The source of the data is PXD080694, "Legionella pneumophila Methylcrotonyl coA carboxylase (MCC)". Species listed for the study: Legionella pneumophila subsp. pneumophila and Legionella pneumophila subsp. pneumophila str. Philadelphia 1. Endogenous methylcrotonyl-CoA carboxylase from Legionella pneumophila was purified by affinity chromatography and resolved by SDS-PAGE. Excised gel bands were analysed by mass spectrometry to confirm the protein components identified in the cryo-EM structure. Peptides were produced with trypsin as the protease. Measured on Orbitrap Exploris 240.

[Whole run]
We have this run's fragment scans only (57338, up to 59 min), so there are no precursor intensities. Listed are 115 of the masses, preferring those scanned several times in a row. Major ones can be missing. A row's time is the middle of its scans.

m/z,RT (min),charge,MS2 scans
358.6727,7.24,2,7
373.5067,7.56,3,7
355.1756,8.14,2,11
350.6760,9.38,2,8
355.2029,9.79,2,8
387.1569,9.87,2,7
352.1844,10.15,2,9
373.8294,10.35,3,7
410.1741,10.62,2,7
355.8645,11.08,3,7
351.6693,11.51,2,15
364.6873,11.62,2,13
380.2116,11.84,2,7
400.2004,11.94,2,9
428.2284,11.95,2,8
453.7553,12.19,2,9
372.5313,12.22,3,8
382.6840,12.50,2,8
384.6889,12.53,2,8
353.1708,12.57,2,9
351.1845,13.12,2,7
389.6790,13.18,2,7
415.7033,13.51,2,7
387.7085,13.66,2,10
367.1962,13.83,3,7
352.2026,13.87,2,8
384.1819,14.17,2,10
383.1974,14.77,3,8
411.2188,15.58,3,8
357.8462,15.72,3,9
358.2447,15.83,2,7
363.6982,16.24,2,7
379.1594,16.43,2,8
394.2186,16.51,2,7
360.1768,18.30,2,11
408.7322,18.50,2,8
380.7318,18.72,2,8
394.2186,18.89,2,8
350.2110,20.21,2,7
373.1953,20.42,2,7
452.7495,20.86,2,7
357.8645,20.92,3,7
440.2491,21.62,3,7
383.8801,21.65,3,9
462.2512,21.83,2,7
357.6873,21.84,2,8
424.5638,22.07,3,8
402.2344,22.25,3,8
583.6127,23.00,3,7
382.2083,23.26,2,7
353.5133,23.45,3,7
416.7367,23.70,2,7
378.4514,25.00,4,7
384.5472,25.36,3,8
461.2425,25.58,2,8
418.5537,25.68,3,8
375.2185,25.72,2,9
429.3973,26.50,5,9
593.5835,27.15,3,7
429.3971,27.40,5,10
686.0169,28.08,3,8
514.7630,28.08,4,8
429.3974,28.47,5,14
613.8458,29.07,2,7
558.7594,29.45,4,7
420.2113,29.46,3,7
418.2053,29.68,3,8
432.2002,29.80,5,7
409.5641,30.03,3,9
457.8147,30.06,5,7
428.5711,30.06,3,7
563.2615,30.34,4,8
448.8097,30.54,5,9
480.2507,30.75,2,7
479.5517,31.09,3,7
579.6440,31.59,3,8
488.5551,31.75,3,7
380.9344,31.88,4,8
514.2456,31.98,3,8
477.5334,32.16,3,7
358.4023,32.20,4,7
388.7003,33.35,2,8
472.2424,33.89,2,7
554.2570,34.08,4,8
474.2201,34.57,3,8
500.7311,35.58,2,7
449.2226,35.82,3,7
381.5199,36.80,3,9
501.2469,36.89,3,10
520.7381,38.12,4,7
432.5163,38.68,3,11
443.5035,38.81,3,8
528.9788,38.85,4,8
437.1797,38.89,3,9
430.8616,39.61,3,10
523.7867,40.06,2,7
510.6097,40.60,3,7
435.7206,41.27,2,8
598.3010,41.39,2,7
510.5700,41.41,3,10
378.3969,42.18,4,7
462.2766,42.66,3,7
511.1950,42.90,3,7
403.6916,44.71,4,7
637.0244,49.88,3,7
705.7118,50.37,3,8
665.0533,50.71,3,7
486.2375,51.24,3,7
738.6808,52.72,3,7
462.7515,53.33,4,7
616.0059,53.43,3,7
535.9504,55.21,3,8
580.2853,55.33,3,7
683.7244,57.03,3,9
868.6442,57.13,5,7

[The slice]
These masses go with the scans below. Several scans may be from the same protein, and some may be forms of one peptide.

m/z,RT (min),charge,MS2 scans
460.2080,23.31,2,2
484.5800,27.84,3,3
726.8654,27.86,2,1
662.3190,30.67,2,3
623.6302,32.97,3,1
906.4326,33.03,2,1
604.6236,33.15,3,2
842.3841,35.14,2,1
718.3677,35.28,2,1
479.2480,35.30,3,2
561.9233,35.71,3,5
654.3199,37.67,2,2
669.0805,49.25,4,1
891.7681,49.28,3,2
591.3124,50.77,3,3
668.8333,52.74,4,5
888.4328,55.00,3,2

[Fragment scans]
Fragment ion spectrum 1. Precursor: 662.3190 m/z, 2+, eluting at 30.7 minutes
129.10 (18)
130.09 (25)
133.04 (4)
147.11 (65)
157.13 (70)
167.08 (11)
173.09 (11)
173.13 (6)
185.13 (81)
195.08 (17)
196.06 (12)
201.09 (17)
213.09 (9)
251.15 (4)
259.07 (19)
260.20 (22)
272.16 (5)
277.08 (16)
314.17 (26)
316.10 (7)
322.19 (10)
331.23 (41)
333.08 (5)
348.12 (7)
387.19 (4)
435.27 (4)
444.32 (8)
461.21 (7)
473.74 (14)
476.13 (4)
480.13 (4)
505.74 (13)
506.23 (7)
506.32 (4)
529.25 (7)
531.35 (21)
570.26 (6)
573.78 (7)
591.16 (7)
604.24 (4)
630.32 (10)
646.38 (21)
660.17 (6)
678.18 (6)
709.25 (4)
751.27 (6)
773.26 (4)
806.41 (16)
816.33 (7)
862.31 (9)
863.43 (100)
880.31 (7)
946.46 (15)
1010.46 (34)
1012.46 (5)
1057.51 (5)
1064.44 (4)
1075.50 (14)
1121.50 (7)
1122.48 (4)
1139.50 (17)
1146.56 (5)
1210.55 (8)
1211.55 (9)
Proposed peptide: LAEM[+15.9949]GC[+57.0215]DSIAIK
Est. probability: 99%
Alternative assignments: none
From: Oxaloacetate decarboxylase alpha subunit (lpg0466, Q5ZYA6)
Explained peaks: 863.43 y8+; 185.13 b2+; 157.13 a2+; 147.11 y1+; 331.23 y3+; 1010.46 y9+; 314.17 b3+; 130.09 y1-NH3+; 260.20 y2+; 646.38 y6+; 531.35 y5+; 259.07 internal EM[+15.9949]-H2O; 129.10 y1-H2O+; 1139.50 y10+; 201.09 internal AE; 806.41 y7+; 277.08 internal EM[+15.9949]; 946.46 y9-CH4SO+; 473.74 y9-CH4SO++; 505.74 y9++; 173.09 internal AE-CO; 630.32 p-CH4SO++; 862.31 b8-H2O+; 1211.55 y11+ iso1; 1210.55 y11+; 444.32 y4+; 461.21 b4+; 348.12 internal AEM[+15.9949]; 880.31 b8+; 1121.50 y10-H2O+; 570.26 y10++; 333.08 internal GC[+57.0215]D; 272.16 internal SIA; 387.19 internal DSIA; 1122.48 y10-NH3+; 1064.44 b10+; 133.04 C(cam) immonium

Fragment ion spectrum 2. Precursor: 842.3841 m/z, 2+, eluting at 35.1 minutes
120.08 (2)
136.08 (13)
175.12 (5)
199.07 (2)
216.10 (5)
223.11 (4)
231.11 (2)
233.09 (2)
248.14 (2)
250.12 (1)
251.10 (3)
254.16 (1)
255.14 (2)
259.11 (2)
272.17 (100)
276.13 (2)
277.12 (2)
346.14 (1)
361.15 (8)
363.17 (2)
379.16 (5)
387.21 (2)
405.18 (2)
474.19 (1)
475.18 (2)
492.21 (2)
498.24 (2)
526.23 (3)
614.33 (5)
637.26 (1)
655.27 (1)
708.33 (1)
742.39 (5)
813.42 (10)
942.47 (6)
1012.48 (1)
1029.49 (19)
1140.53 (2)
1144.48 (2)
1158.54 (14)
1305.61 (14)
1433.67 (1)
Proposed peptide: YSQFESEAQNIDPR
Est. probability: 99%
Alternative assignments: none
From: Oxaloacetate decarboxylase alpha subunit (lpg0466, Q5ZYA6)
Explained peaks: 272.17 y2+; 1029.49 y9+; 1305.61 y11+; 1158.54 y10+; 136.08 Y immonium; 813.42 y7+; 361.15 b3-H2O+; 942.47 y8+; 379.16 b3+; 216.10 internal SQ; 742.39 y6+; 175.12 y1+; 614.33 y5+; 223.11 a2+; 251.10 b2+; 526.23 b4+; 248.14 internal QF-CO; 277.12 internal FE; 255.14 y2-NH3+; 363.17 internal SQF; 276.13 internal QF; 120.08 F immonium; 1140.53 y10-H2O+; 233.09 b2-H2O+; 405.18 internal QFE; 492.21 internal SQFE; 259.11 internal FE-H2O; 498.24 a4+; 655.27 b5+; 708.33 y12-H2O++; 1012.48 y9-NH3+; 637.26 b5-H2O+; 254.16 y2-H2O+; 1433.67 y12+

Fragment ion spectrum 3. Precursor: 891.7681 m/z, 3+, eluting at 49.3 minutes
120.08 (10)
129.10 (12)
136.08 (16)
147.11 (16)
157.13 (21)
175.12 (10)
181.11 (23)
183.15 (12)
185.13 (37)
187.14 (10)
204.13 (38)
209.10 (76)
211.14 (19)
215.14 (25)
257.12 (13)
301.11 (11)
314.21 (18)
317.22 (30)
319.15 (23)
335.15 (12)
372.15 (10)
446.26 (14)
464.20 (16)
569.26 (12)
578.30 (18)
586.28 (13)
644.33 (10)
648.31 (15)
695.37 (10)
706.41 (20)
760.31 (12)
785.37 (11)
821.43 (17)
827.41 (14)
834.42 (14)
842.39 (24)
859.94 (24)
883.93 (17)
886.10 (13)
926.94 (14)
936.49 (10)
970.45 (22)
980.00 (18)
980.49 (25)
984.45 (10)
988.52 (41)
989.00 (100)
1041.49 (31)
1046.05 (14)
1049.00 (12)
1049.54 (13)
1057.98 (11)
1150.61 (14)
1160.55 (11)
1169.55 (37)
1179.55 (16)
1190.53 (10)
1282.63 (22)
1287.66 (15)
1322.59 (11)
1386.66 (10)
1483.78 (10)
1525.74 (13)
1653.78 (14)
Proposed peptide: HAQGAIC[+57.0215]YTTSPVHTLDN[+0.9840]FLELGK
Est. probability: 99%
Alternative assignments: none
From: Oxaloacetate decarboxylase alpha subunit (lpg0466, Q5ZYA6)
Explained peaks: 209.10 b2+; 204.13 y2+; 317.22 y3+; 181.11 a2+; 319.15 b3-H2O+; 706.41 y6+; 578.30 b6+; 821.43 y7+; 136.08 Y immonium; 147.11 y1+; 1287.66 y11+; 446.26 y4+; 1150.61 y10+; 926.94 b17++; 1049.54 y9+; 257.12 internal AQG; 886.10 p-NH3+++; 129.10 y1-H2O+; 1160.55 y21-NH3++; 1057.98 b19++; 984.45 b18++; 1386.66 b13+; 120.08 F immonium; 644.33 y11++; 1190.53 b11+; 1483.78 y13+

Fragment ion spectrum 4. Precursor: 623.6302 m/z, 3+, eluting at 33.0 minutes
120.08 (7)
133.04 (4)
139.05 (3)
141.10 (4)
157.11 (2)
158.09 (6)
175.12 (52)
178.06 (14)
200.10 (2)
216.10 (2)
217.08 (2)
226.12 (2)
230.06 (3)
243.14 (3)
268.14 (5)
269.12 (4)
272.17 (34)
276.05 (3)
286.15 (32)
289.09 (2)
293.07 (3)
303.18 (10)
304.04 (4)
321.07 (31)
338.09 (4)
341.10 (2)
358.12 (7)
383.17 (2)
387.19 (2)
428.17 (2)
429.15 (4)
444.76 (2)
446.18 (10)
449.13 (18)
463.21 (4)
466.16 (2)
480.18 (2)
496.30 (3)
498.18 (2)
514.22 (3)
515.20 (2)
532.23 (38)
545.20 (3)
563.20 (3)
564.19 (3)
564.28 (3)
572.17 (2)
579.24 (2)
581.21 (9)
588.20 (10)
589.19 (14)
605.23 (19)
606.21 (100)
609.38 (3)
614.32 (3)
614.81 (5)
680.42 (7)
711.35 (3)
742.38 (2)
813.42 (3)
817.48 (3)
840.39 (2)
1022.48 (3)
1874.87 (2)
Against scan 2, this peptide measures about 185.12 Da heavier. Recurring here: that scan's y1+, y2+, y5+, y6+ and y7+. Moved by the same mass: that scan's b3+ to 564.28 (b4+ here), b4+ to 711.35 (b5+ here), b5+ to 840.39 (b6+ here).
Proposed peptide: K[+57.0215]YSQFESEAQNIDPR
Est. probability: 60%
Alternative assignments: [+57.0215]-KYSQFESEAQNIDPR, 10%
From: Oxaloacetate decarboxylase alpha subunit (lpg0466, Q5ZYA6), if the peptide is right
Explained peaks for the first candidate: 175.12 y1+; 272.17 y2+; 120.08 F immonium; 158.09 y1-NH3+; 614.32 y5+; 711.35 b5+; 564.28 b4+; 813.42 y7+; 742.38 y6+; 840.39 b6+; 387.19 y3+; 157.11 y1-H2O+

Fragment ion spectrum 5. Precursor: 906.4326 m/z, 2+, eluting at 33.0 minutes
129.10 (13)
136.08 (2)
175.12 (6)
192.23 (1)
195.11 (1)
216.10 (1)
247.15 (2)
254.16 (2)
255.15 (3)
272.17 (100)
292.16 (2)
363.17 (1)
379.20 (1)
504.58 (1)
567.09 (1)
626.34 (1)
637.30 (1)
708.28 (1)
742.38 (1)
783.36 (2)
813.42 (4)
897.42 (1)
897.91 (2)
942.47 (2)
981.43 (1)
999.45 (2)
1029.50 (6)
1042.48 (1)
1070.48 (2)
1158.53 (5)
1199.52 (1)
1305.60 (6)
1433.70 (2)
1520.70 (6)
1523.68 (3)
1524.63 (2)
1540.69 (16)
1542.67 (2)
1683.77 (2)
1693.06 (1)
Relative to scan 2, this peptide measures about 128.10 Da heavier. The peaks in common include scan 2's y1+, y2+, y6+, y7+, y8+, y9+, y10+ and y11+. Moved by the same mass: that scan's b2+ to 379.20 (b3+ here), b5+ to 783.36 (b6+ here).
Proposed peptide: KYSQFESEAQNIDPR
Est. probability: 99%
Alternative assignments: none
From: Oxaloacetate decarboxylase alpha subunit (lpg0466, Q5ZYA6)
Explained peaks: 272.17 y2+; 1540.69 b13+; 1520.70 y13+; 1029.50 y9+; 1305.60 y11+; 175.12 y1+; 1158.53 y10+; 813.42 y7+; 1523.68 b13-NH3+; 255.15 y2-NH3+; 1683.77 y14+; 1070.48 b9+; 783.36 b6+; 897.91 p-NH3++; 292.16 b2+; 254.16 y2-H2O+; 942.47 y8+; 999.45 b8+; 136.08 Y immonium; 897.42 p-H2O++; 216.10 internal SQ; 981.43 b8-H2O+; 637.30 b5-NH3+; 1042.48 a9+; 379.20 b3+; 363.17 internal SQF; 742.38 y6+

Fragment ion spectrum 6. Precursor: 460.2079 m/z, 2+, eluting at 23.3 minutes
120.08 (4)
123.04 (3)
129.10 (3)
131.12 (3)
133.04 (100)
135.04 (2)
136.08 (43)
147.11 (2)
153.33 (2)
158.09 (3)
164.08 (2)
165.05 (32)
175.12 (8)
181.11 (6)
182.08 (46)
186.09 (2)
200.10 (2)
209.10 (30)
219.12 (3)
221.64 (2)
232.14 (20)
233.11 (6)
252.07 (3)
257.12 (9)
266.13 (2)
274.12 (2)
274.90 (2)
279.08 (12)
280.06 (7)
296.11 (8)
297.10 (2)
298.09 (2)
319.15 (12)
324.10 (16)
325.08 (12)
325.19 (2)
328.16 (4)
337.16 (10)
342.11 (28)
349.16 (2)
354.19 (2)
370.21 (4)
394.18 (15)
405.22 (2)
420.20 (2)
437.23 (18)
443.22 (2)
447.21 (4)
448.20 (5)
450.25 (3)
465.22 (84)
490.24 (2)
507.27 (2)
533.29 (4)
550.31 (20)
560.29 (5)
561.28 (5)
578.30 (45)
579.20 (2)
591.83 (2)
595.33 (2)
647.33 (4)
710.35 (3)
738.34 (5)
Proposed peptide: HAQGAIC[+57.0215]Y
Est. probability: 99%
Alternative assignments: none
From: Oxaloacetate decarboxylase alpha subunit (lpg0466, Q5ZYA6)
Explained peaks: 133.04 C(cam) immonium; 465.22 b5+; 182.08 y1+; 578.30 b6+; 136.08 Y immonium; 209.10 b2+; 342.11 y2+; 550.31 a6+; 437.23 a5+; 324.10 y2-H2O+; 394.18 b4+; 319.15 b3-H2O+; 337.16 b3+; 257.12 internal AQG; 181.11 a2+; 233.11 b5++; 448.20 b5-NH3+; 738.34 b7+; 560.29 b6-H2O+; 328.16 internal AQGA; 370.21 internal QGAI; 447.21 b5-H2O+; 158.09 internal QG-CO; 186.09 internal QG; 274.12 internal IC[+57.0215]; 200.10 internal AQ

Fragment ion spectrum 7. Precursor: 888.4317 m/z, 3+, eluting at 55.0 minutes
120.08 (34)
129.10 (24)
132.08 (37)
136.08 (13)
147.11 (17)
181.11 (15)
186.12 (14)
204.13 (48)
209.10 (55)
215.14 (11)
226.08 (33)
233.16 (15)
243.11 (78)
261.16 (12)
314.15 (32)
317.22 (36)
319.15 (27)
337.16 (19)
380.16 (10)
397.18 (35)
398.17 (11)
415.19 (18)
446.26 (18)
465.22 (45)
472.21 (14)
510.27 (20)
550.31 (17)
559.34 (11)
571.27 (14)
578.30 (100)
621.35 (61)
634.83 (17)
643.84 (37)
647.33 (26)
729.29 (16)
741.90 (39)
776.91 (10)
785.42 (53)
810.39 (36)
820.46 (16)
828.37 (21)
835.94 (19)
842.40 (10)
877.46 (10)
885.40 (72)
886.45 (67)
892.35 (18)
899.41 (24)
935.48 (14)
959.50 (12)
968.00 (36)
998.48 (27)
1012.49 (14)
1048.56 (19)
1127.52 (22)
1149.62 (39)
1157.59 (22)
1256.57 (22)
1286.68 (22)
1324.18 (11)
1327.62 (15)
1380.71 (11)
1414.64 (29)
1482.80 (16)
Compared with scan 3, this peptide measures about 10.01 Da lighter. Recurring here: that scan's b2+, b6+, y1+, y2+, y3+ and y4+.
Proposed peptide: HAQGAIC[+47.9847]YTTSPVHTLDNFLELGK
Est. probability: 90%
Alternative assignments: none
From: Oxaloacetate decarboxylase alpha subunit (lpg0466, Q5ZYA6)
Explained peaks: 578.30 b6+; 209.10 b2+; 785.42 y14++; 204.13 y2+; 465.22 b5+; 741.90 y13++; 1149.62 y10+; 643.84 y11++; 968.00 y17++; 317.22 y3+; 120.08 F immonium; 319.15 b3-H2O+; 129.10 y1-H2O+; 1286.68 y11+; 337.16 b3+; 1048.56 y9+; 835.94 y15++; 446.26 y4+; 634.83 y11-H2O++; 550.31 a6+; 147.11 y1+; 729.29 b7+; 820.46 y7+; 1482.80 y13+; 181.11 a2+; 233.16 internal FL-CO; 186.12 y2-H2O+; 935.48 y8+; 136.08 Y immonium; 261.16 internal FL; 559.34 y5+; 215.14 internal TL; 877.46 y16-H2O++

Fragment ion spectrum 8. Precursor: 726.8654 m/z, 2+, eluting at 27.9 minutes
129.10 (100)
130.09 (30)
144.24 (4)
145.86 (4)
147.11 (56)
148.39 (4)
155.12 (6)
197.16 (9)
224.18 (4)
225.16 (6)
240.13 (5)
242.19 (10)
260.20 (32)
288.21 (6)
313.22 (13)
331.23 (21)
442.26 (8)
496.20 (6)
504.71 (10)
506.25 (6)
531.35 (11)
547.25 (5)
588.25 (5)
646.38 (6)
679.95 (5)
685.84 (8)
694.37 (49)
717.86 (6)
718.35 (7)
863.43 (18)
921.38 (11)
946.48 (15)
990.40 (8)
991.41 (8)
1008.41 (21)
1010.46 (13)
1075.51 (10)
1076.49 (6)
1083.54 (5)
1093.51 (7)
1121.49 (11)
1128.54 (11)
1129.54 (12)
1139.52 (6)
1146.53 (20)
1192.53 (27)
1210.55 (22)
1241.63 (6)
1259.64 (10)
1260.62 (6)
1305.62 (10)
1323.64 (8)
Proposed peptide: KLAEM[+15.9949]GC[+57.0215]DSIAIK selected as M+1
Est. probability: 99%
Alternative assignments: none
From: Oxaloacetate decarboxylase alpha subunit (lpg0466, Q5ZYA6)
Explained peaks: 129.10 y1-H2O+; 147.11 y1+; 694.37 p-CH4SO++; 260.20 y2+; 130.09 y1-NH3+; 1192.53 b11+; 1210.55 y11+; 331.23 y3+; 1008.41 b9+; 863.43 y8+; 1010.46 y9+; 313.22 b3+; 1129.54 b11-CH4SO+ iso1; 921.38 b8+; 1121.49 b10+; 531.35 y5+; 1128.54 b11-CH4SO+; 1075.51 y10-CH4SO+; 242.19 b2+; 1305.62 b12+; 504.71 b9++; 991.41 b9-H2O+ iso1; 1323.64 y12+; 442.26 b4+; 990.40 b9-H2O+; 646.38 y6+; 717.86 p-NH3++; 496.20 b9-NH3++; 225.16 b2-NH3+; 1139.52 y10+; 588.25 b11-NH3++; 224.18 b2-H2O+

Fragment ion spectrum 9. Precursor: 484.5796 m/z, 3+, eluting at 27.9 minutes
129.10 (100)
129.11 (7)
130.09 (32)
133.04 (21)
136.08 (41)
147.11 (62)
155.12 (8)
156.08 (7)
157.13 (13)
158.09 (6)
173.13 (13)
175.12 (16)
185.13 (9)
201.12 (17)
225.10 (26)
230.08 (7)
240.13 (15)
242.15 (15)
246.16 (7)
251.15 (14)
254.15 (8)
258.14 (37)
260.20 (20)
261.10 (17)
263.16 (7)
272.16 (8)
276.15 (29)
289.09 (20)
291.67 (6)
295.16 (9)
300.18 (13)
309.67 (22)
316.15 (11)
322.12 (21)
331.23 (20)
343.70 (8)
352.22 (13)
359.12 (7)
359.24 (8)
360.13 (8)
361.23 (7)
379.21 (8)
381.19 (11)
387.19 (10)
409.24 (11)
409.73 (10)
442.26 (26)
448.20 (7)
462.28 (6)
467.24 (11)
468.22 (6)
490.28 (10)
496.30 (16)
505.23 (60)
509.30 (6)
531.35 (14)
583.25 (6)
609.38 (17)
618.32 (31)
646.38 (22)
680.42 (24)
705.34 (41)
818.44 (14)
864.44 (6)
Compared with scan 1, this peptide measures about 128.09 Da heavier. Recurring here: scan 1's y1+, y2+, y3+, y5+ and y6+. Moved by the same mass: scan 1's b3+ to 442.26 (b4+ here).
Proposed peptide: KLAEM[+15.9949]GC[+57.0215]DSIAIK
Est. probability: 99%
Alternative assignments: none
From: Oxaloacetate decarboxylase alpha subunit (lpg0466, Q5ZYA6)
Explained peaks: 129.10 y1-H2O+; 147.11 y1+; 130.09 y1-NH3+; 442.26 b4+; 646.38 y6+; 133.04 C(cam) immonium; 331.23 y3+; 260.20 y2+; 531.35 y5+; 295.16 b5++

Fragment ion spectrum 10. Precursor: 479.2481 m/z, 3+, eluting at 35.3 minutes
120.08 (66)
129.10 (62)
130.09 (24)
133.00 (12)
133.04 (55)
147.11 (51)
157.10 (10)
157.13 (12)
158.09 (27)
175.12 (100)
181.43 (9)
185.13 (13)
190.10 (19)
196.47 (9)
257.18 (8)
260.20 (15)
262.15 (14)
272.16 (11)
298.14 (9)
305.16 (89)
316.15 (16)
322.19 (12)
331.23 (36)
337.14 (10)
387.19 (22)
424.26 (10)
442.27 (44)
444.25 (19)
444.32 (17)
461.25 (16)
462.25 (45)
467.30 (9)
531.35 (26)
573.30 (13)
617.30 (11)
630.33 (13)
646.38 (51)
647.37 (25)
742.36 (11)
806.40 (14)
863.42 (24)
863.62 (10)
Against scan 9, this peptide measures about 15.99 Da lighter. Recurring here: scan 9's b4+, y1+, y2+, y3+, y5+ and y6+.
Proposed peptide: KLAEMGC[+57.0215]DSIAIK
Est. probability: 99%
Alternative assignments: none
From: Oxaloacetate decarboxylase alpha subunit (lpg0466, Q5ZYA6)
Explained peaks: 129.10 y1-H2O+; 133.04 C(cam) immonium; 147.11 y1+; 646.38 y6+; 442.27 b4+; 331.23 y3+; 531.35 y5+; 863.42 y8+; 130.09 y1-NH3+; 387.19 internal DSIA; 444.32 y4+; 260.20 y2+; 806.40 y7+; 630.33 b6+; 573.30 b5+; 424.26 b4-H2O+

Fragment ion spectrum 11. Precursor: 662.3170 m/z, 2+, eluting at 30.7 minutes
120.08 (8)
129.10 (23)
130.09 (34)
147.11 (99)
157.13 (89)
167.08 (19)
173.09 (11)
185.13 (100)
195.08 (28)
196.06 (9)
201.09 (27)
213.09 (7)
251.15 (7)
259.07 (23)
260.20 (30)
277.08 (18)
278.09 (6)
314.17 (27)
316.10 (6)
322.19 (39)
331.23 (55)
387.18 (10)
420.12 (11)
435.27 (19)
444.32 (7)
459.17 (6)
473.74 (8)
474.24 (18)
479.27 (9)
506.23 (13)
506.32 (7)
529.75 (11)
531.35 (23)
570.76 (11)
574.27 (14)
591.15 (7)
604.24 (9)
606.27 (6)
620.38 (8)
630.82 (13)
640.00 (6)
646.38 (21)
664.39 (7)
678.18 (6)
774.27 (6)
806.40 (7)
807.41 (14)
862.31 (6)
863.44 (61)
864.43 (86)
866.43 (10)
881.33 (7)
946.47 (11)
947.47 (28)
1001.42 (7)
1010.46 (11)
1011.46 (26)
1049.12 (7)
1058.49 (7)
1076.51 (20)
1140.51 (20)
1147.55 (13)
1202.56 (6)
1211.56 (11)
Same precursor as scan 1 and at about the same time. The peaks in common include that scan's y2+, y3+, y4+, y5+, y6+, y7+, y8+ and y9+.
Proposed peptide: LAEM[+15.9949]GC[+57.0215]DSIAIK
Est. probability: 99%
Alternative assignments: none
From: Oxaloacetate decarboxylase alpha subunit (lpg0466, Q5ZYA6)
Explained peaks: 185.13 b2+; 147.11 y1+; 157.13 a2+; 863.44 y8+; 331.23 y3+; 130.09 y1-NH3+; 260.20 y2+; 314.17 b3+; 201.09 internal AE; 129.10 y1-H2O+; 259.07 internal EM[+15.9949]-H2O; 531.35 y5+; 646.38 y6+; 277.08 internal EM[+15.9949]; 420.12 internal GC[+57.0215]DS; 1010.46 y9+; 946.47 y9-CH4SO+; 173.09 internal AE-CO; 387.18 internal DSIA; 806.40 y7+; 444.32 y4+; 862.31 b8-H2O+

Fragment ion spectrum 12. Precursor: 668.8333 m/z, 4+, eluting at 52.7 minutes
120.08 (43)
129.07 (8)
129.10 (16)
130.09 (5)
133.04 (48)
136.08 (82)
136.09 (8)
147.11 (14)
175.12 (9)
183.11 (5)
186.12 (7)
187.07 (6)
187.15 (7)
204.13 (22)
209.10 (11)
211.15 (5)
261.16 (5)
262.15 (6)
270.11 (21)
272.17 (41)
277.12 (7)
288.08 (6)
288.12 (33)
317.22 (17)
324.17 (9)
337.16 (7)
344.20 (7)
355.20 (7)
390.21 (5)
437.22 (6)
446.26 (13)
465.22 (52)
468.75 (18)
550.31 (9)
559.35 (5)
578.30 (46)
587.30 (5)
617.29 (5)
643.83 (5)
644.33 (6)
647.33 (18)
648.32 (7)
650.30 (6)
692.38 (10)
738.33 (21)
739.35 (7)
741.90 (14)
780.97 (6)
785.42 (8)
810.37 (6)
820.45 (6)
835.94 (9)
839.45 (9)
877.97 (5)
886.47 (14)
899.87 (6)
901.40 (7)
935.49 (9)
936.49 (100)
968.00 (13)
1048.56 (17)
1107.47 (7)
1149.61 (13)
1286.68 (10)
Compared with scan 3, the neutral mass is about 0.98 Da lighter. The peaks in common include that scan's b2+, b6+, y1+, y2+, y3+ and y4+. Shifted by that mass, divided by the ion's charge: scan 3's y7+ to 820.45, y9+ to 1048.56, y10+ to 1149.61, y11+ to 1286.68, y11++ to 643.83.
Proposed peptide: HAQGAIC[+57.0215]YTTSPVHTLDNFLELGK
Est. probability: 99%
Alternative assignments: none
From: Oxaloacetate decarboxylase alpha subunit (lpg0466, Q5ZYA6)
Explained peaks: 136.08 Y immonium; 465.22 b5+; 133.04 C(cam) immonium; 578.30 b6+; 120.08 F immonium; 204.13 y2+; 738.33 b7+; 1048.56 y9+; 317.22 y3+; 129.10 y1-H2O+; 886.47 y16++; 147.11 y1+; 741.90 y13++; 968.00 y17++; 446.26 y4+; 1149.61 y10+; 209.10 b2+; 1286.68 y11+; 835.94 y15++; 550.31 a6+; 935.49 y8+; 785.42 y14++; 129.07 internal GA; 901.40 b8+; 186.12 y2-H2O+; 337.16 b3+; 820.45 y7+; 437.22 a5+; 644.33 y11++ iso1; 261.16 internal FL; 643.83 y11++; 130.09 y1-NH3+; 559.35 y5+

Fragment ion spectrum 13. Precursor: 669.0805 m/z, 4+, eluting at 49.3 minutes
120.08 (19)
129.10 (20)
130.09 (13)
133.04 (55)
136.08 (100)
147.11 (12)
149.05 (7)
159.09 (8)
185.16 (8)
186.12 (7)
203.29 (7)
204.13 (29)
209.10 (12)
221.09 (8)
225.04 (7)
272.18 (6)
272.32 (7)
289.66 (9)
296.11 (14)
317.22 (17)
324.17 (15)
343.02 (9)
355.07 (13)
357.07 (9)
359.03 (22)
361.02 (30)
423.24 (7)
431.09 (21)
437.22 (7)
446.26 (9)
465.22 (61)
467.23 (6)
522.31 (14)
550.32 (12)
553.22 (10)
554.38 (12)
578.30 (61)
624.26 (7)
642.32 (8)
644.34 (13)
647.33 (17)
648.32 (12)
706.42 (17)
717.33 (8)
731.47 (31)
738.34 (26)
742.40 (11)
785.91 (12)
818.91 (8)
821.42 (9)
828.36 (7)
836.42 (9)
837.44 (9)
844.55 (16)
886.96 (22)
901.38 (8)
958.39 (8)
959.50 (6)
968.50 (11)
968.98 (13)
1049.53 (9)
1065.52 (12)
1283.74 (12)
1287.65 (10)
The same neutral mass as scan 3, at another charge and at about the same time. The peaks in common include that scan's b6+, y1+, y2+, y3+, y4+, y6+, y11+ and y11++.
Proposed peptide: HAQGAIC[+57.0215]YTTSPVHTLDN[+0.9840]FLELGK
Est. probability: 95%
Alternative assignments: none
From: Oxaloacetate decarboxylase alpha subunit (lpg0466, Q5ZYA6)
Explained peaks: 136.08 Y immonium; 578.30 b6+; 465.22 b5+; 133.04 C(cam) immonium; 204.13 y2+; 738.34 b7+; 886.96 y16++; 129.10 y1-H2O+; 120.08 F immonium; 706.42 y6+; 317.22 y3+; 130.09 y1-NH3+; 644.34 y11++; 147.11 y1+; 209.10 b2+; 785.91 y14++; 742.40 y13++; 968.50 y17++; 1287.65 y11+; 446.26 y4+; 289.66 b6++; 836.42 y15++; 186.12 y2-H2O+

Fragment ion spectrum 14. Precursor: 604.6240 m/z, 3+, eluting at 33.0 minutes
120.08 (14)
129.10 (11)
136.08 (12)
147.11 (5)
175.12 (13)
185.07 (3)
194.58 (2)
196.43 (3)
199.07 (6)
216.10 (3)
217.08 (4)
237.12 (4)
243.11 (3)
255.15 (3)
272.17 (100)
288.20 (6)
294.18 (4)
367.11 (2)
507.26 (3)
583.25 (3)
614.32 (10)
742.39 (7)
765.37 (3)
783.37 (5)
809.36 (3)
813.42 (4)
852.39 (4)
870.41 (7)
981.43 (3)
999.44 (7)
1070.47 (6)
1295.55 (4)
Same neutral mass as scan 5, at another charge and at about the same time. The peaks in common include that scan's b6+, b8+, b9+, y1+, y2+, y6+ and y7+.
Proposed peptide: KYSQFESEAQNIDPR
Est. probability: 99%
Alternative assignments: none
From: Oxaloacetate decarboxylase alpha subunit (lpg0466, Q5ZYA6)
Explained peaks: 272.17 y2+; 120.08 F immonium; 175.12 y1+; 136.08 Y immonium; 614.32 y5+; 742.39 y6+; 999.44 b8+; 870.41 b7+; 1070.47 b9+; 199.07 internal ES-H2O; 783.37 b6+; 1295.55 b11-NH3+; 217.08 internal ES; 813.42 y7+; 852.39 b7-H2O+; 216.10 internal SQ; 507.26 b4+; 981.43 b8-H2O+; 255.15 y2-NH3+

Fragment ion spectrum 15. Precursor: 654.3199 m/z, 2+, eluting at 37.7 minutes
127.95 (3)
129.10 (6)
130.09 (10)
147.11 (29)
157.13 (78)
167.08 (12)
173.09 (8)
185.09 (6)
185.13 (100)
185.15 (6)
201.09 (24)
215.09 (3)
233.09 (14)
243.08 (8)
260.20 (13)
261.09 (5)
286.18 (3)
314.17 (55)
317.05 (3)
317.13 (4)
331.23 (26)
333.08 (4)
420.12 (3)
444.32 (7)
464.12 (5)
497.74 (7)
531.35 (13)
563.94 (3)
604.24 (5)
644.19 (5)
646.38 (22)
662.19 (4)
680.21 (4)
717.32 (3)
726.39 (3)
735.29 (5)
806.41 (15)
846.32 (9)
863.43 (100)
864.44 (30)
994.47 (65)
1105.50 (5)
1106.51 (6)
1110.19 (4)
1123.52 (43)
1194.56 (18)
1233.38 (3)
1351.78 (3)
Against scan 11, the neutral mass is about 15.99 Da lighter. The peaks in common include that scan's y1+, y2+, y3+, y4+, y5+, y6+, y7+ and y8+. Shifted by that mass: that scan's y9+ to 994.47.
Proposed peptide: LAEMGC[+57.0215]DSIAIK
Est. probability: 99%
Alternative assignments: none
From: Oxaloacetate decarboxylase alpha subunit (lpg0466, Q5ZYA6)
Explained peaks: 863.43 y8+; 185.13 b2+; 157.13 a2+; 994.47 y9+; 314.17 b3+; 1123.52 y10+; 147.11 y1+; 331.23 y3+; 201.09 internal AE; 646.38 y6+; 1194.56 y11+; 806.41 y7+; 233.09 internal EM-CO; 531.35 y5+; 260.20 y2+; 130.09 y1-NH3+; 846.32 b8-H2O+; 173.09 internal AE-CO; 243.08 internal EM-H2O; 444.32 y4+; 497.74 y9++; 1106.51 y10-H2O+ iso1; 129.10 y1-H2O+; 261.09 internal EM; 464.12 internal MGC[+57.0215]D; 1105.50 y10-H2O+; 333.08 internal GC[+57.0215]D; 286.18 a3+

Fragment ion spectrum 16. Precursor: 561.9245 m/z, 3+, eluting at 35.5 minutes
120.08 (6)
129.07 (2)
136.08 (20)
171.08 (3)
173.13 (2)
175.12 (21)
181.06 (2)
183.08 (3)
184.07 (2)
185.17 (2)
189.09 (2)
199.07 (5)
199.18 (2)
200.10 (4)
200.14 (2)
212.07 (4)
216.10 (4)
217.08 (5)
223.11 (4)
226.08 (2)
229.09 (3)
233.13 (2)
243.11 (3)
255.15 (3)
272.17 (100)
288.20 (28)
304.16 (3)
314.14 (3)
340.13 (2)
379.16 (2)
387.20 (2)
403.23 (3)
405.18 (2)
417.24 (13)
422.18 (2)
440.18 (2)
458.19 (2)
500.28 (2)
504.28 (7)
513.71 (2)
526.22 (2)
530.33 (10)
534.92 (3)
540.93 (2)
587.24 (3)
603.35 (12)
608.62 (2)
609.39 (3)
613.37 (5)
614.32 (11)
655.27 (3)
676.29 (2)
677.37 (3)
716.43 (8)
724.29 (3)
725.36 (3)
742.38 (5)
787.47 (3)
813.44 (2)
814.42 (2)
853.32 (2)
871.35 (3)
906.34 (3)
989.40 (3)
The same neutral mass as scan 2, at another charge and at about the same time. Shared peaks include that scan's b3+, b5+, y1+, y2+, y5+ and y6+.
Proposed peptide: YSQFESEAQNIDPR
Est. probability: 99%
Alternative assignments: none
From: Oxaloacetate decarboxylase alpha subunit (lpg0466, Q5ZYA6)
Explained peaks: 272.17 y2+; 175.12 y1+; 136.08 Y immonium; 614.32 y5+; 120.08 F immonium; 199.07 internal ES-H2O; 217.08 internal ES; 742.38 y6+; 200.10 internal AQ; 223.11 a2+; 216.10 internal SQ; 725.36 y6-NH3+; 871.35 b7+; 255.15 y2-NH3+; 655.27 b5+; 314.14 internal AQN; 724.29 b6-H2O+; 243.11 internal QN; 189.09 internal ES-CO; 500.28 y4+; 379.16 b3+; 387.20 y3+; 405.18 internal QFE

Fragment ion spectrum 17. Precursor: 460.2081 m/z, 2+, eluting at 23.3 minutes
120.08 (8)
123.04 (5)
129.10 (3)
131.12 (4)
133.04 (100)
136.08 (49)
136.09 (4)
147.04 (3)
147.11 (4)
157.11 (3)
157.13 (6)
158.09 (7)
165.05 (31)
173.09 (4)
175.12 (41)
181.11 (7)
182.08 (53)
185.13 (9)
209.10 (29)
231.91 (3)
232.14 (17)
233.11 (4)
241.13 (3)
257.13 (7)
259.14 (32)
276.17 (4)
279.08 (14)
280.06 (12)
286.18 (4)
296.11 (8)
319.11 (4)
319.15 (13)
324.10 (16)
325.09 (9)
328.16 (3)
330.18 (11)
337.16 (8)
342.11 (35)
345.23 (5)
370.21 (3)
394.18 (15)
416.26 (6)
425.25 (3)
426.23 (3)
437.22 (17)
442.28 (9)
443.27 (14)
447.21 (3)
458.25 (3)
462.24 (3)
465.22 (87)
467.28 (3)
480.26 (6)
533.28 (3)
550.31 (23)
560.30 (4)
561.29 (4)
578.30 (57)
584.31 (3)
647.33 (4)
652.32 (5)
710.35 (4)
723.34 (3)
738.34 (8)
The same precursor as scan 6 and at about the same time. Shared peaks include that scan's b3+, b4+, b5+, b5++, b6+, b7+, y1+ and y2+.
Proposed peptide: HAQGAIC[+57.0215]Y
Est. probability: 99%
Alternative assignments: none
From: Oxaloacetate decarboxylase alpha subunit (lpg0466, Q5ZYA6)
Explained peaks: 133.04 C(cam) immonium; 465.22 b5+; 578.30 b6+; 182.08 y1+; 136.08 Y immonium; 342.11 y2+; 209.10 b2+; 550.31 a6+; 437.22 a5+; 324.10 y2-H2O+; 394.18 b4+; 319.15 b3-H2O+; 185.13 internal AI; 738.34 b7+; 337.16 b3+; 181.11 a2+; 257.13 internal AQG; 157.13 internal AI-CO; 233.11 b5++; 447.21 b5-H2O+; 370.21 internal QGAI

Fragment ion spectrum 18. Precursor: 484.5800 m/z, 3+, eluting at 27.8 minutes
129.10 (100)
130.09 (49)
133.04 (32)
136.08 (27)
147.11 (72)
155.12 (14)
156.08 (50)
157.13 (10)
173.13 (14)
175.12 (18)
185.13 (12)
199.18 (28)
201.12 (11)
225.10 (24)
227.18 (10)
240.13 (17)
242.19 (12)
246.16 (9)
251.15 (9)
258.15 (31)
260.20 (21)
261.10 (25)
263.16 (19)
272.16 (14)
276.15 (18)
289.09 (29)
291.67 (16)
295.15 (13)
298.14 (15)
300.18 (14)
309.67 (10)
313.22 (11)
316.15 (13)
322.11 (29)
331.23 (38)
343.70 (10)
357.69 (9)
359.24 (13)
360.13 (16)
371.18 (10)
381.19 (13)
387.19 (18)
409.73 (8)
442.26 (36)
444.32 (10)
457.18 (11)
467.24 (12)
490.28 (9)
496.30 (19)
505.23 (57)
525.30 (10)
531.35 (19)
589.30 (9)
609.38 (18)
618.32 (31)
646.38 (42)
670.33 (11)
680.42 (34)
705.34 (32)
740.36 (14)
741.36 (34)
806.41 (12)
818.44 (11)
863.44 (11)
Same precursor as scan 9 and at about the same time. Shared peaks include scan 9's b4+, b5++, y1+, y2+, y3+, y5+ and y6+.
Proposed peptide: KLAEM[+15.9949]GC[+57.0215]DSIAIK
Est. probability: 99%
Alternative assignments: none
From: Oxaloacetate decarboxylase alpha subunit (lpg0466, Q5ZYA6)
Explained peaks: 129.10 y1-H2O+; 147.11 y1+; 130.09 y1-NH3+; 646.38 y6+; 331.23 y3+; 442.26 b4+; 133.04 C(cam) immonium; 260.20 y2+; 531.35 y5+; 387.19 internal DSIA; 298.14 internal DSI-H2O; 272.16 internal SIA; 295.15 b5++; 316.15 internal DSI; 806.41 y7+; 242.19 b2+; 313.22 b3+; 863.44 y8+; 525.30 b5-CH4SO+; 444.32 y4+; 589.30 b5+

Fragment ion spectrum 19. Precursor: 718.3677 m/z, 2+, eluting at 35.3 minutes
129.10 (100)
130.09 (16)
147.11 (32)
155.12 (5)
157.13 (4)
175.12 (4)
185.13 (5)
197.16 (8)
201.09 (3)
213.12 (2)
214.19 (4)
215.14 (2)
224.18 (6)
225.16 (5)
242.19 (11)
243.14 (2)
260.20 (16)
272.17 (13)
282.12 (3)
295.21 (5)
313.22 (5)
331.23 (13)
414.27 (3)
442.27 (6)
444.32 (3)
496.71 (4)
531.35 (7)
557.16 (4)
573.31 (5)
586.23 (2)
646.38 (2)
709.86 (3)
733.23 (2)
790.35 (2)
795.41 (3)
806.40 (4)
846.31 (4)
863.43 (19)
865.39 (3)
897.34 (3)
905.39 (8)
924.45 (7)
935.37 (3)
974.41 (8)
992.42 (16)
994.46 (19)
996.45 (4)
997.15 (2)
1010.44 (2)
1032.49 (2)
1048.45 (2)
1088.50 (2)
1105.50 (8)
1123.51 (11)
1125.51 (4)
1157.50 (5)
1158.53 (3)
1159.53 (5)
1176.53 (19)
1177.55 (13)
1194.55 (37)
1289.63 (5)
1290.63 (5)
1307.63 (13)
The same neutral mass as scan 10, in a different charge state and at about the same time. The peaks in common include scan 10's y1+, y2+, y3+, y4+, y5+, y6+, y7+ and y8+.
Proposed peptide: KLAEMGC[+57.0215]DSIAIK
Est. probability: 99%
Alternative assignments: none
From: Oxaloacetate decarboxylase alpha subunit (lpg0466, Q5ZYA6)
Explained peaks: 129.10 y1-H2O+; 1194.55 y11+; 147.11 y1+; 1176.53 b11+; 863.43 y8+; 994.46 y9+; 130.09 y1-NH3+; 260.20 y2+; 992.42 b9+; 1307.63 y12+; 331.23 y3+; 242.19 b2+; 1123.51 y10+; 974.41 b9-H2O+; 1105.50 b10+; 905.39 b8+; 531.35 y5+; 224.18 b2-H2O+; 442.27 b4+; 1290.63 y12-NH3+; 185.13 internal LA; 573.31 b5+; 1159.53 b11-NH3+; 225.16 b2-NH3+; 313.22 b3+; 295.21 b3-H2O+; 1289.63 b12+; 496.71 b9++; 214.19 a2+; 806.40 y7+; 157.13 internal LA-CO; 201.09 internal AE; 709.86 p-NH3++; 444.32 y4+; 414.27 a4+; 1158.53 b11-H2O+; 646.38 y6+; 790.35 b7+

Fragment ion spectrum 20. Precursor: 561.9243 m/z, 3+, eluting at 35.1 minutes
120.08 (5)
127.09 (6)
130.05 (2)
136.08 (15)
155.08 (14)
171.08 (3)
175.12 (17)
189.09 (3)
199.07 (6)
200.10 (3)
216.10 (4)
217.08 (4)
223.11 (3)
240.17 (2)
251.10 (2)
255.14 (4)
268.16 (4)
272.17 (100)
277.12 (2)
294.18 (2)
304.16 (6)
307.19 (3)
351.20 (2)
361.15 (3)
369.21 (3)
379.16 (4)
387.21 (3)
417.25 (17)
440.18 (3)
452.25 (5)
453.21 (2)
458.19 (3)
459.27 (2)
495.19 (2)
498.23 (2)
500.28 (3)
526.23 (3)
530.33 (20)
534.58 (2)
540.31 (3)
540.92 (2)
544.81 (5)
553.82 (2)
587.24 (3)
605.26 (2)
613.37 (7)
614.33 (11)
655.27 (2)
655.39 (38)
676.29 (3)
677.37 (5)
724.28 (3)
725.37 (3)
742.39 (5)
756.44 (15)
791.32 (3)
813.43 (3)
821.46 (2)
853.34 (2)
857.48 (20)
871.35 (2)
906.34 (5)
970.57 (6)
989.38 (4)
The same precursor as scan 16 and at about the same time. Shared peaks include scan 16's b3+, b5+, b7+, y1+, y2+, y4+, y5+ and y6+.
Proposed peptide: YSQFESEAQNIDPR
Est. probability: 99%
Alternative assignments: none
From: Oxaloacetate decarboxylase alpha subunit (lpg0466, Q5ZYA6)
Explained peaks: 272.17 y2+; 175.12 y1+; 136.08 Y immonium; 614.33 y5+; 199.07 internal ES-H2O; 120.08 F immonium; 742.39 y6+; 255.14 y2-NH3+; 217.08 internal ES; 379.16 b3+; 216.10 internal SQ; 223.11 a2+; 361.15 b3-H2O+; 200.10 internal AQ; 526.23 b4+; 813.43 y7+; 500.28 y4+; 189.09 internal ES-CO; 871.35 b7+; 277.12 internal FE; 498.23 a4+; 251.10 b2+; 655.27 b5+; 853.34 b7-H2O+
Probably co-isolated: GPLTTPVGGGIR (2+, m/z 562.82): 155.08 b2+; 268.16 b3+; 369.21 b4+; 459.27 y5+; 655.39 y7+; 756.44 y8+; 857.48 y9+; 970.57 y10+

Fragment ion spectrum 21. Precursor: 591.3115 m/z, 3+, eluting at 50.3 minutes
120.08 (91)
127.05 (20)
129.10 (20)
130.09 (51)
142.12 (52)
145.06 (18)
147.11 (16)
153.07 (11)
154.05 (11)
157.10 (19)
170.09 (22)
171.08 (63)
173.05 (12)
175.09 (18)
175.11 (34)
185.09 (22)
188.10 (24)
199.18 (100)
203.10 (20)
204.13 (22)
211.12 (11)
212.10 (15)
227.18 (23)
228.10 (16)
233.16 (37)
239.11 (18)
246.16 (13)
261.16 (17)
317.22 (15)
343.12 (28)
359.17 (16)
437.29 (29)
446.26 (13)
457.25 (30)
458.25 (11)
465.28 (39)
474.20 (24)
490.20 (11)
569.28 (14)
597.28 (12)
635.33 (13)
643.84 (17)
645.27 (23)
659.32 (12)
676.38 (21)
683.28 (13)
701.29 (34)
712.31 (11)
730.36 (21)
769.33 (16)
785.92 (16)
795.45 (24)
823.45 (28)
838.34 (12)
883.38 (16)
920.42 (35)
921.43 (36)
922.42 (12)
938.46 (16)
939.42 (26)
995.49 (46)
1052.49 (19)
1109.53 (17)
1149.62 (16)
Relative to scan 12, this peptide measures about 900.39 Da lighter. Shared peaks include that scan's y1+, y2+, y3+, y4+, y10+ and y11++.
Proposed peptide: TTSPVHTLDNFLELGK
Est. probability: 90%
Alternative assignments: none
From: Oxaloacetate decarboxylase alpha subunit (lpg0466, Q5ZYA6)
Explained peaks: 120.08 F immonium; 130.09 y1-NH3+; 175.11 a2+; 204.13 y2+; 185.09 b2-H2O+; 203.10 b2+; 129.10 y1-H2O+; 643.84 y11++; 1149.62 y10+; 147.11 y1+; 317.22 y3+; 446.26 y4+; 635.33 y11-NH3++

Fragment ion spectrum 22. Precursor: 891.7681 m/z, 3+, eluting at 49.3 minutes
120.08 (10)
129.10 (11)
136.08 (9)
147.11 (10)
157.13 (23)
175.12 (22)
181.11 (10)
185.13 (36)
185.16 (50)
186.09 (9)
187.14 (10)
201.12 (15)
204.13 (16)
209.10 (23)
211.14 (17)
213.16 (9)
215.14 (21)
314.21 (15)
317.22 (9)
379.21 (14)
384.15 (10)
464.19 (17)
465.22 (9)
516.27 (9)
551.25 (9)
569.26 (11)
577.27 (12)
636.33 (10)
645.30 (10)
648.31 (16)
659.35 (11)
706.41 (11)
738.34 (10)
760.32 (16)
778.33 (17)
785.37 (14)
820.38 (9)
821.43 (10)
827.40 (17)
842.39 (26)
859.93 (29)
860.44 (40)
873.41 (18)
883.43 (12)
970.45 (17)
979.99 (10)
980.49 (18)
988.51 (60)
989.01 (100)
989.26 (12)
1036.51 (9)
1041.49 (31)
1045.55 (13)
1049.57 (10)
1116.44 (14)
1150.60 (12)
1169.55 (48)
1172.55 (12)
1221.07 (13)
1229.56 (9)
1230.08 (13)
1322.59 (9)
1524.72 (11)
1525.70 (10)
Same precursor as scan 3 and at about the same time. Recurring here: scan 3's b2+, y1+, y2+, y3+, y6+ and y10+.
Proposed peptide: HAQGAIC[+57.0215]YTTSPVHTLDN[+0.9840]FLELGK
Est. probability: 90%
Alternative assignments: none
From: Oxaloacetate decarboxylase alpha subunit (lpg0466, Q5ZYA6)
Explained peaks: 209.10 b2+; 204.13 y2+; 1150.60 y10+; 706.41 y6+; 129.10 y1-H2O+; 120.08 F immonium; 181.11 a2+; 147.11 y1+; 738.34 b7+; 465.22 b5+; 317.22 y3+; 136.08 Y immonium

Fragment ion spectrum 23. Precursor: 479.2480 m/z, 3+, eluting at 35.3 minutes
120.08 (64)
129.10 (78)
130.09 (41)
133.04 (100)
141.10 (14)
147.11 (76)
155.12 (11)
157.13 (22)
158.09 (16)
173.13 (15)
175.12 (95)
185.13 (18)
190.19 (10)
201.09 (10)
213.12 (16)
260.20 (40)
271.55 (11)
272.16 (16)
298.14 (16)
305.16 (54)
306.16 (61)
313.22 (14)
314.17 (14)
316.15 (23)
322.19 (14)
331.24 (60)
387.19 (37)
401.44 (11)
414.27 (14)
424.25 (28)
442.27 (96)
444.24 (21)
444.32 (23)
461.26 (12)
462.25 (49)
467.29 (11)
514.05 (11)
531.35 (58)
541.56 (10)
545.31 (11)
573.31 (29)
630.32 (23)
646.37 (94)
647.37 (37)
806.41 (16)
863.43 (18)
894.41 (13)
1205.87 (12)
The same precursor as scan 10 and at about the same time. Shared peaks include that scan's y1+, y2+, y3+, y4+, y5+, y6+, y7+ and y8+.
Proposed peptide: KLAEMGC[+57.0215]DSIAIK
Est. probability: 99%
Alternative assignments: none
From: Oxaloacetate decarboxylase alpha subunit (lpg0466, Q5ZYA6)
Explained peaks: 133.04 C(cam) immonium; 442.27 b4+; 646.37 y6+; 129.10 y1-H2O+; 147.11 y1+; 331.24 y3+; 531.35 y5+; 130.09 y1-NH3+; 260.20 y2+; 387.19 internal DSIA; 573.31 b5+; 424.25 b4-H2O+; 316.15 internal DSI; 444.32 y4+; 630.32 b6+; 157.13 internal LA-CO; 185.13 internal LA; 863.43 y8+; 806.41 y7+; 213.12 b4-NH3++; 272.16 internal SIA; 298.14 internal DSI-H2O; 313.22 b3+; 314.17 internal LAE; 414.27 a4+; 201.09 internal AE

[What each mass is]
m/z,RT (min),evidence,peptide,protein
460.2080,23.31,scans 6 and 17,HAQGAIC[+57.0215]Y,Oxaloacetate decarboxylase alpha subunit (Q5ZYA6)
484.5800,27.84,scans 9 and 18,KLAEM[+15.9949]GC[+57.0215]DSIAIK,Oxaloacetate decarboxylase alpha subunit (Q5ZYA6)
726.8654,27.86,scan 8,KLAEM[+15.9949]GC[+57.0215]DSIAIK selected as M+1,Oxaloacetate decarboxylase alpha subunit (Q5ZYA6)
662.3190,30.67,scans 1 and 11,LAEM[+15.9949]GC[+57.0215]DSIAIK,Oxaloacetate decarboxylase alpha subunit (Q5ZYA6)
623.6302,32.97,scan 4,K[+57.0215]YSQFESEAQNIDPR (uncertain),"Oxaloacetate decarboxylase alpha subunit (Q5ZYA6), if the peptide is right"
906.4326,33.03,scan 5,KYSQFESEAQNIDPR,Oxaloacetate decarboxylase alpha subunit (Q5ZYA6)
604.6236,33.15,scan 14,KYSQFESEAQNIDPR,Oxaloacetate decarboxylase alpha subunit (Q5ZYA6)
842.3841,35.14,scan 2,YSQFESEAQNIDPR,Oxaloacetate decarboxylase alpha subunit (Q5ZYA6)
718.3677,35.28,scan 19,KLAEMGC[+57.0215]DSIAIK,Oxaloacetate decarboxylase alpha subunit (Q5ZYA6)
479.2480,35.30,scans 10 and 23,KLAEMGC[+57.0215]DSIAIK,Oxaloacetate decarboxylase alpha subunit (Q5ZYA6)
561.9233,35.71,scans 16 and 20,YSQFESEAQNIDPR,Oxaloacetate decarboxylase alpha subunit (Q5ZYA6)
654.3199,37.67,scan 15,LAEMGC[+57.0215]DSIAIK,Oxaloacetate decarboxylase alpha subunit (Q5ZYA6)
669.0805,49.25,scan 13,HAQGAIC[+57.0215]YTTSPVHTLDN[+0.9840]FLELGK,Oxaloacetate decarboxylase alpha subunit (Q5ZYA6)
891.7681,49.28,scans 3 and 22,HAQGAIC[+57.0215]YTTSPVHTLDN[+0.9840]FLELGK,Oxaloacetate decarboxylase alpha subunit (Q5ZYA6)
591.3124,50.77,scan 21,TTSPVHTLDNFLELGK,Oxaloacetate decarboxylase alpha subunit (Q5ZYA6)
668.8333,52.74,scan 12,HAQGAIC[+57.0215]YTTSPVHTLDNFLELGK,Oxaloacetate decarboxylase alpha subunit (Q5ZYA6)
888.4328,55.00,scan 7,HAQGAIC[+47.9847]YTTSPVHTLDNFLELGK,Oxaloacetate decarboxylase alpha subunit (Q5ZYA6)

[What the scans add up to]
- Scans 1, 2, 3, 5, 6, 7, 8, 9, 10, 11, 12, 13, 14, 15, 16, 17, 18, 19, 20, 21, 22 and 23: 7 peptides of Oxaloacetate decarboxylase alpha subunit (lpg0466, Q5ZYA6). These scans cover residues 144-180 and 282-296 of its 602 residues. Scan 4 may belong here too.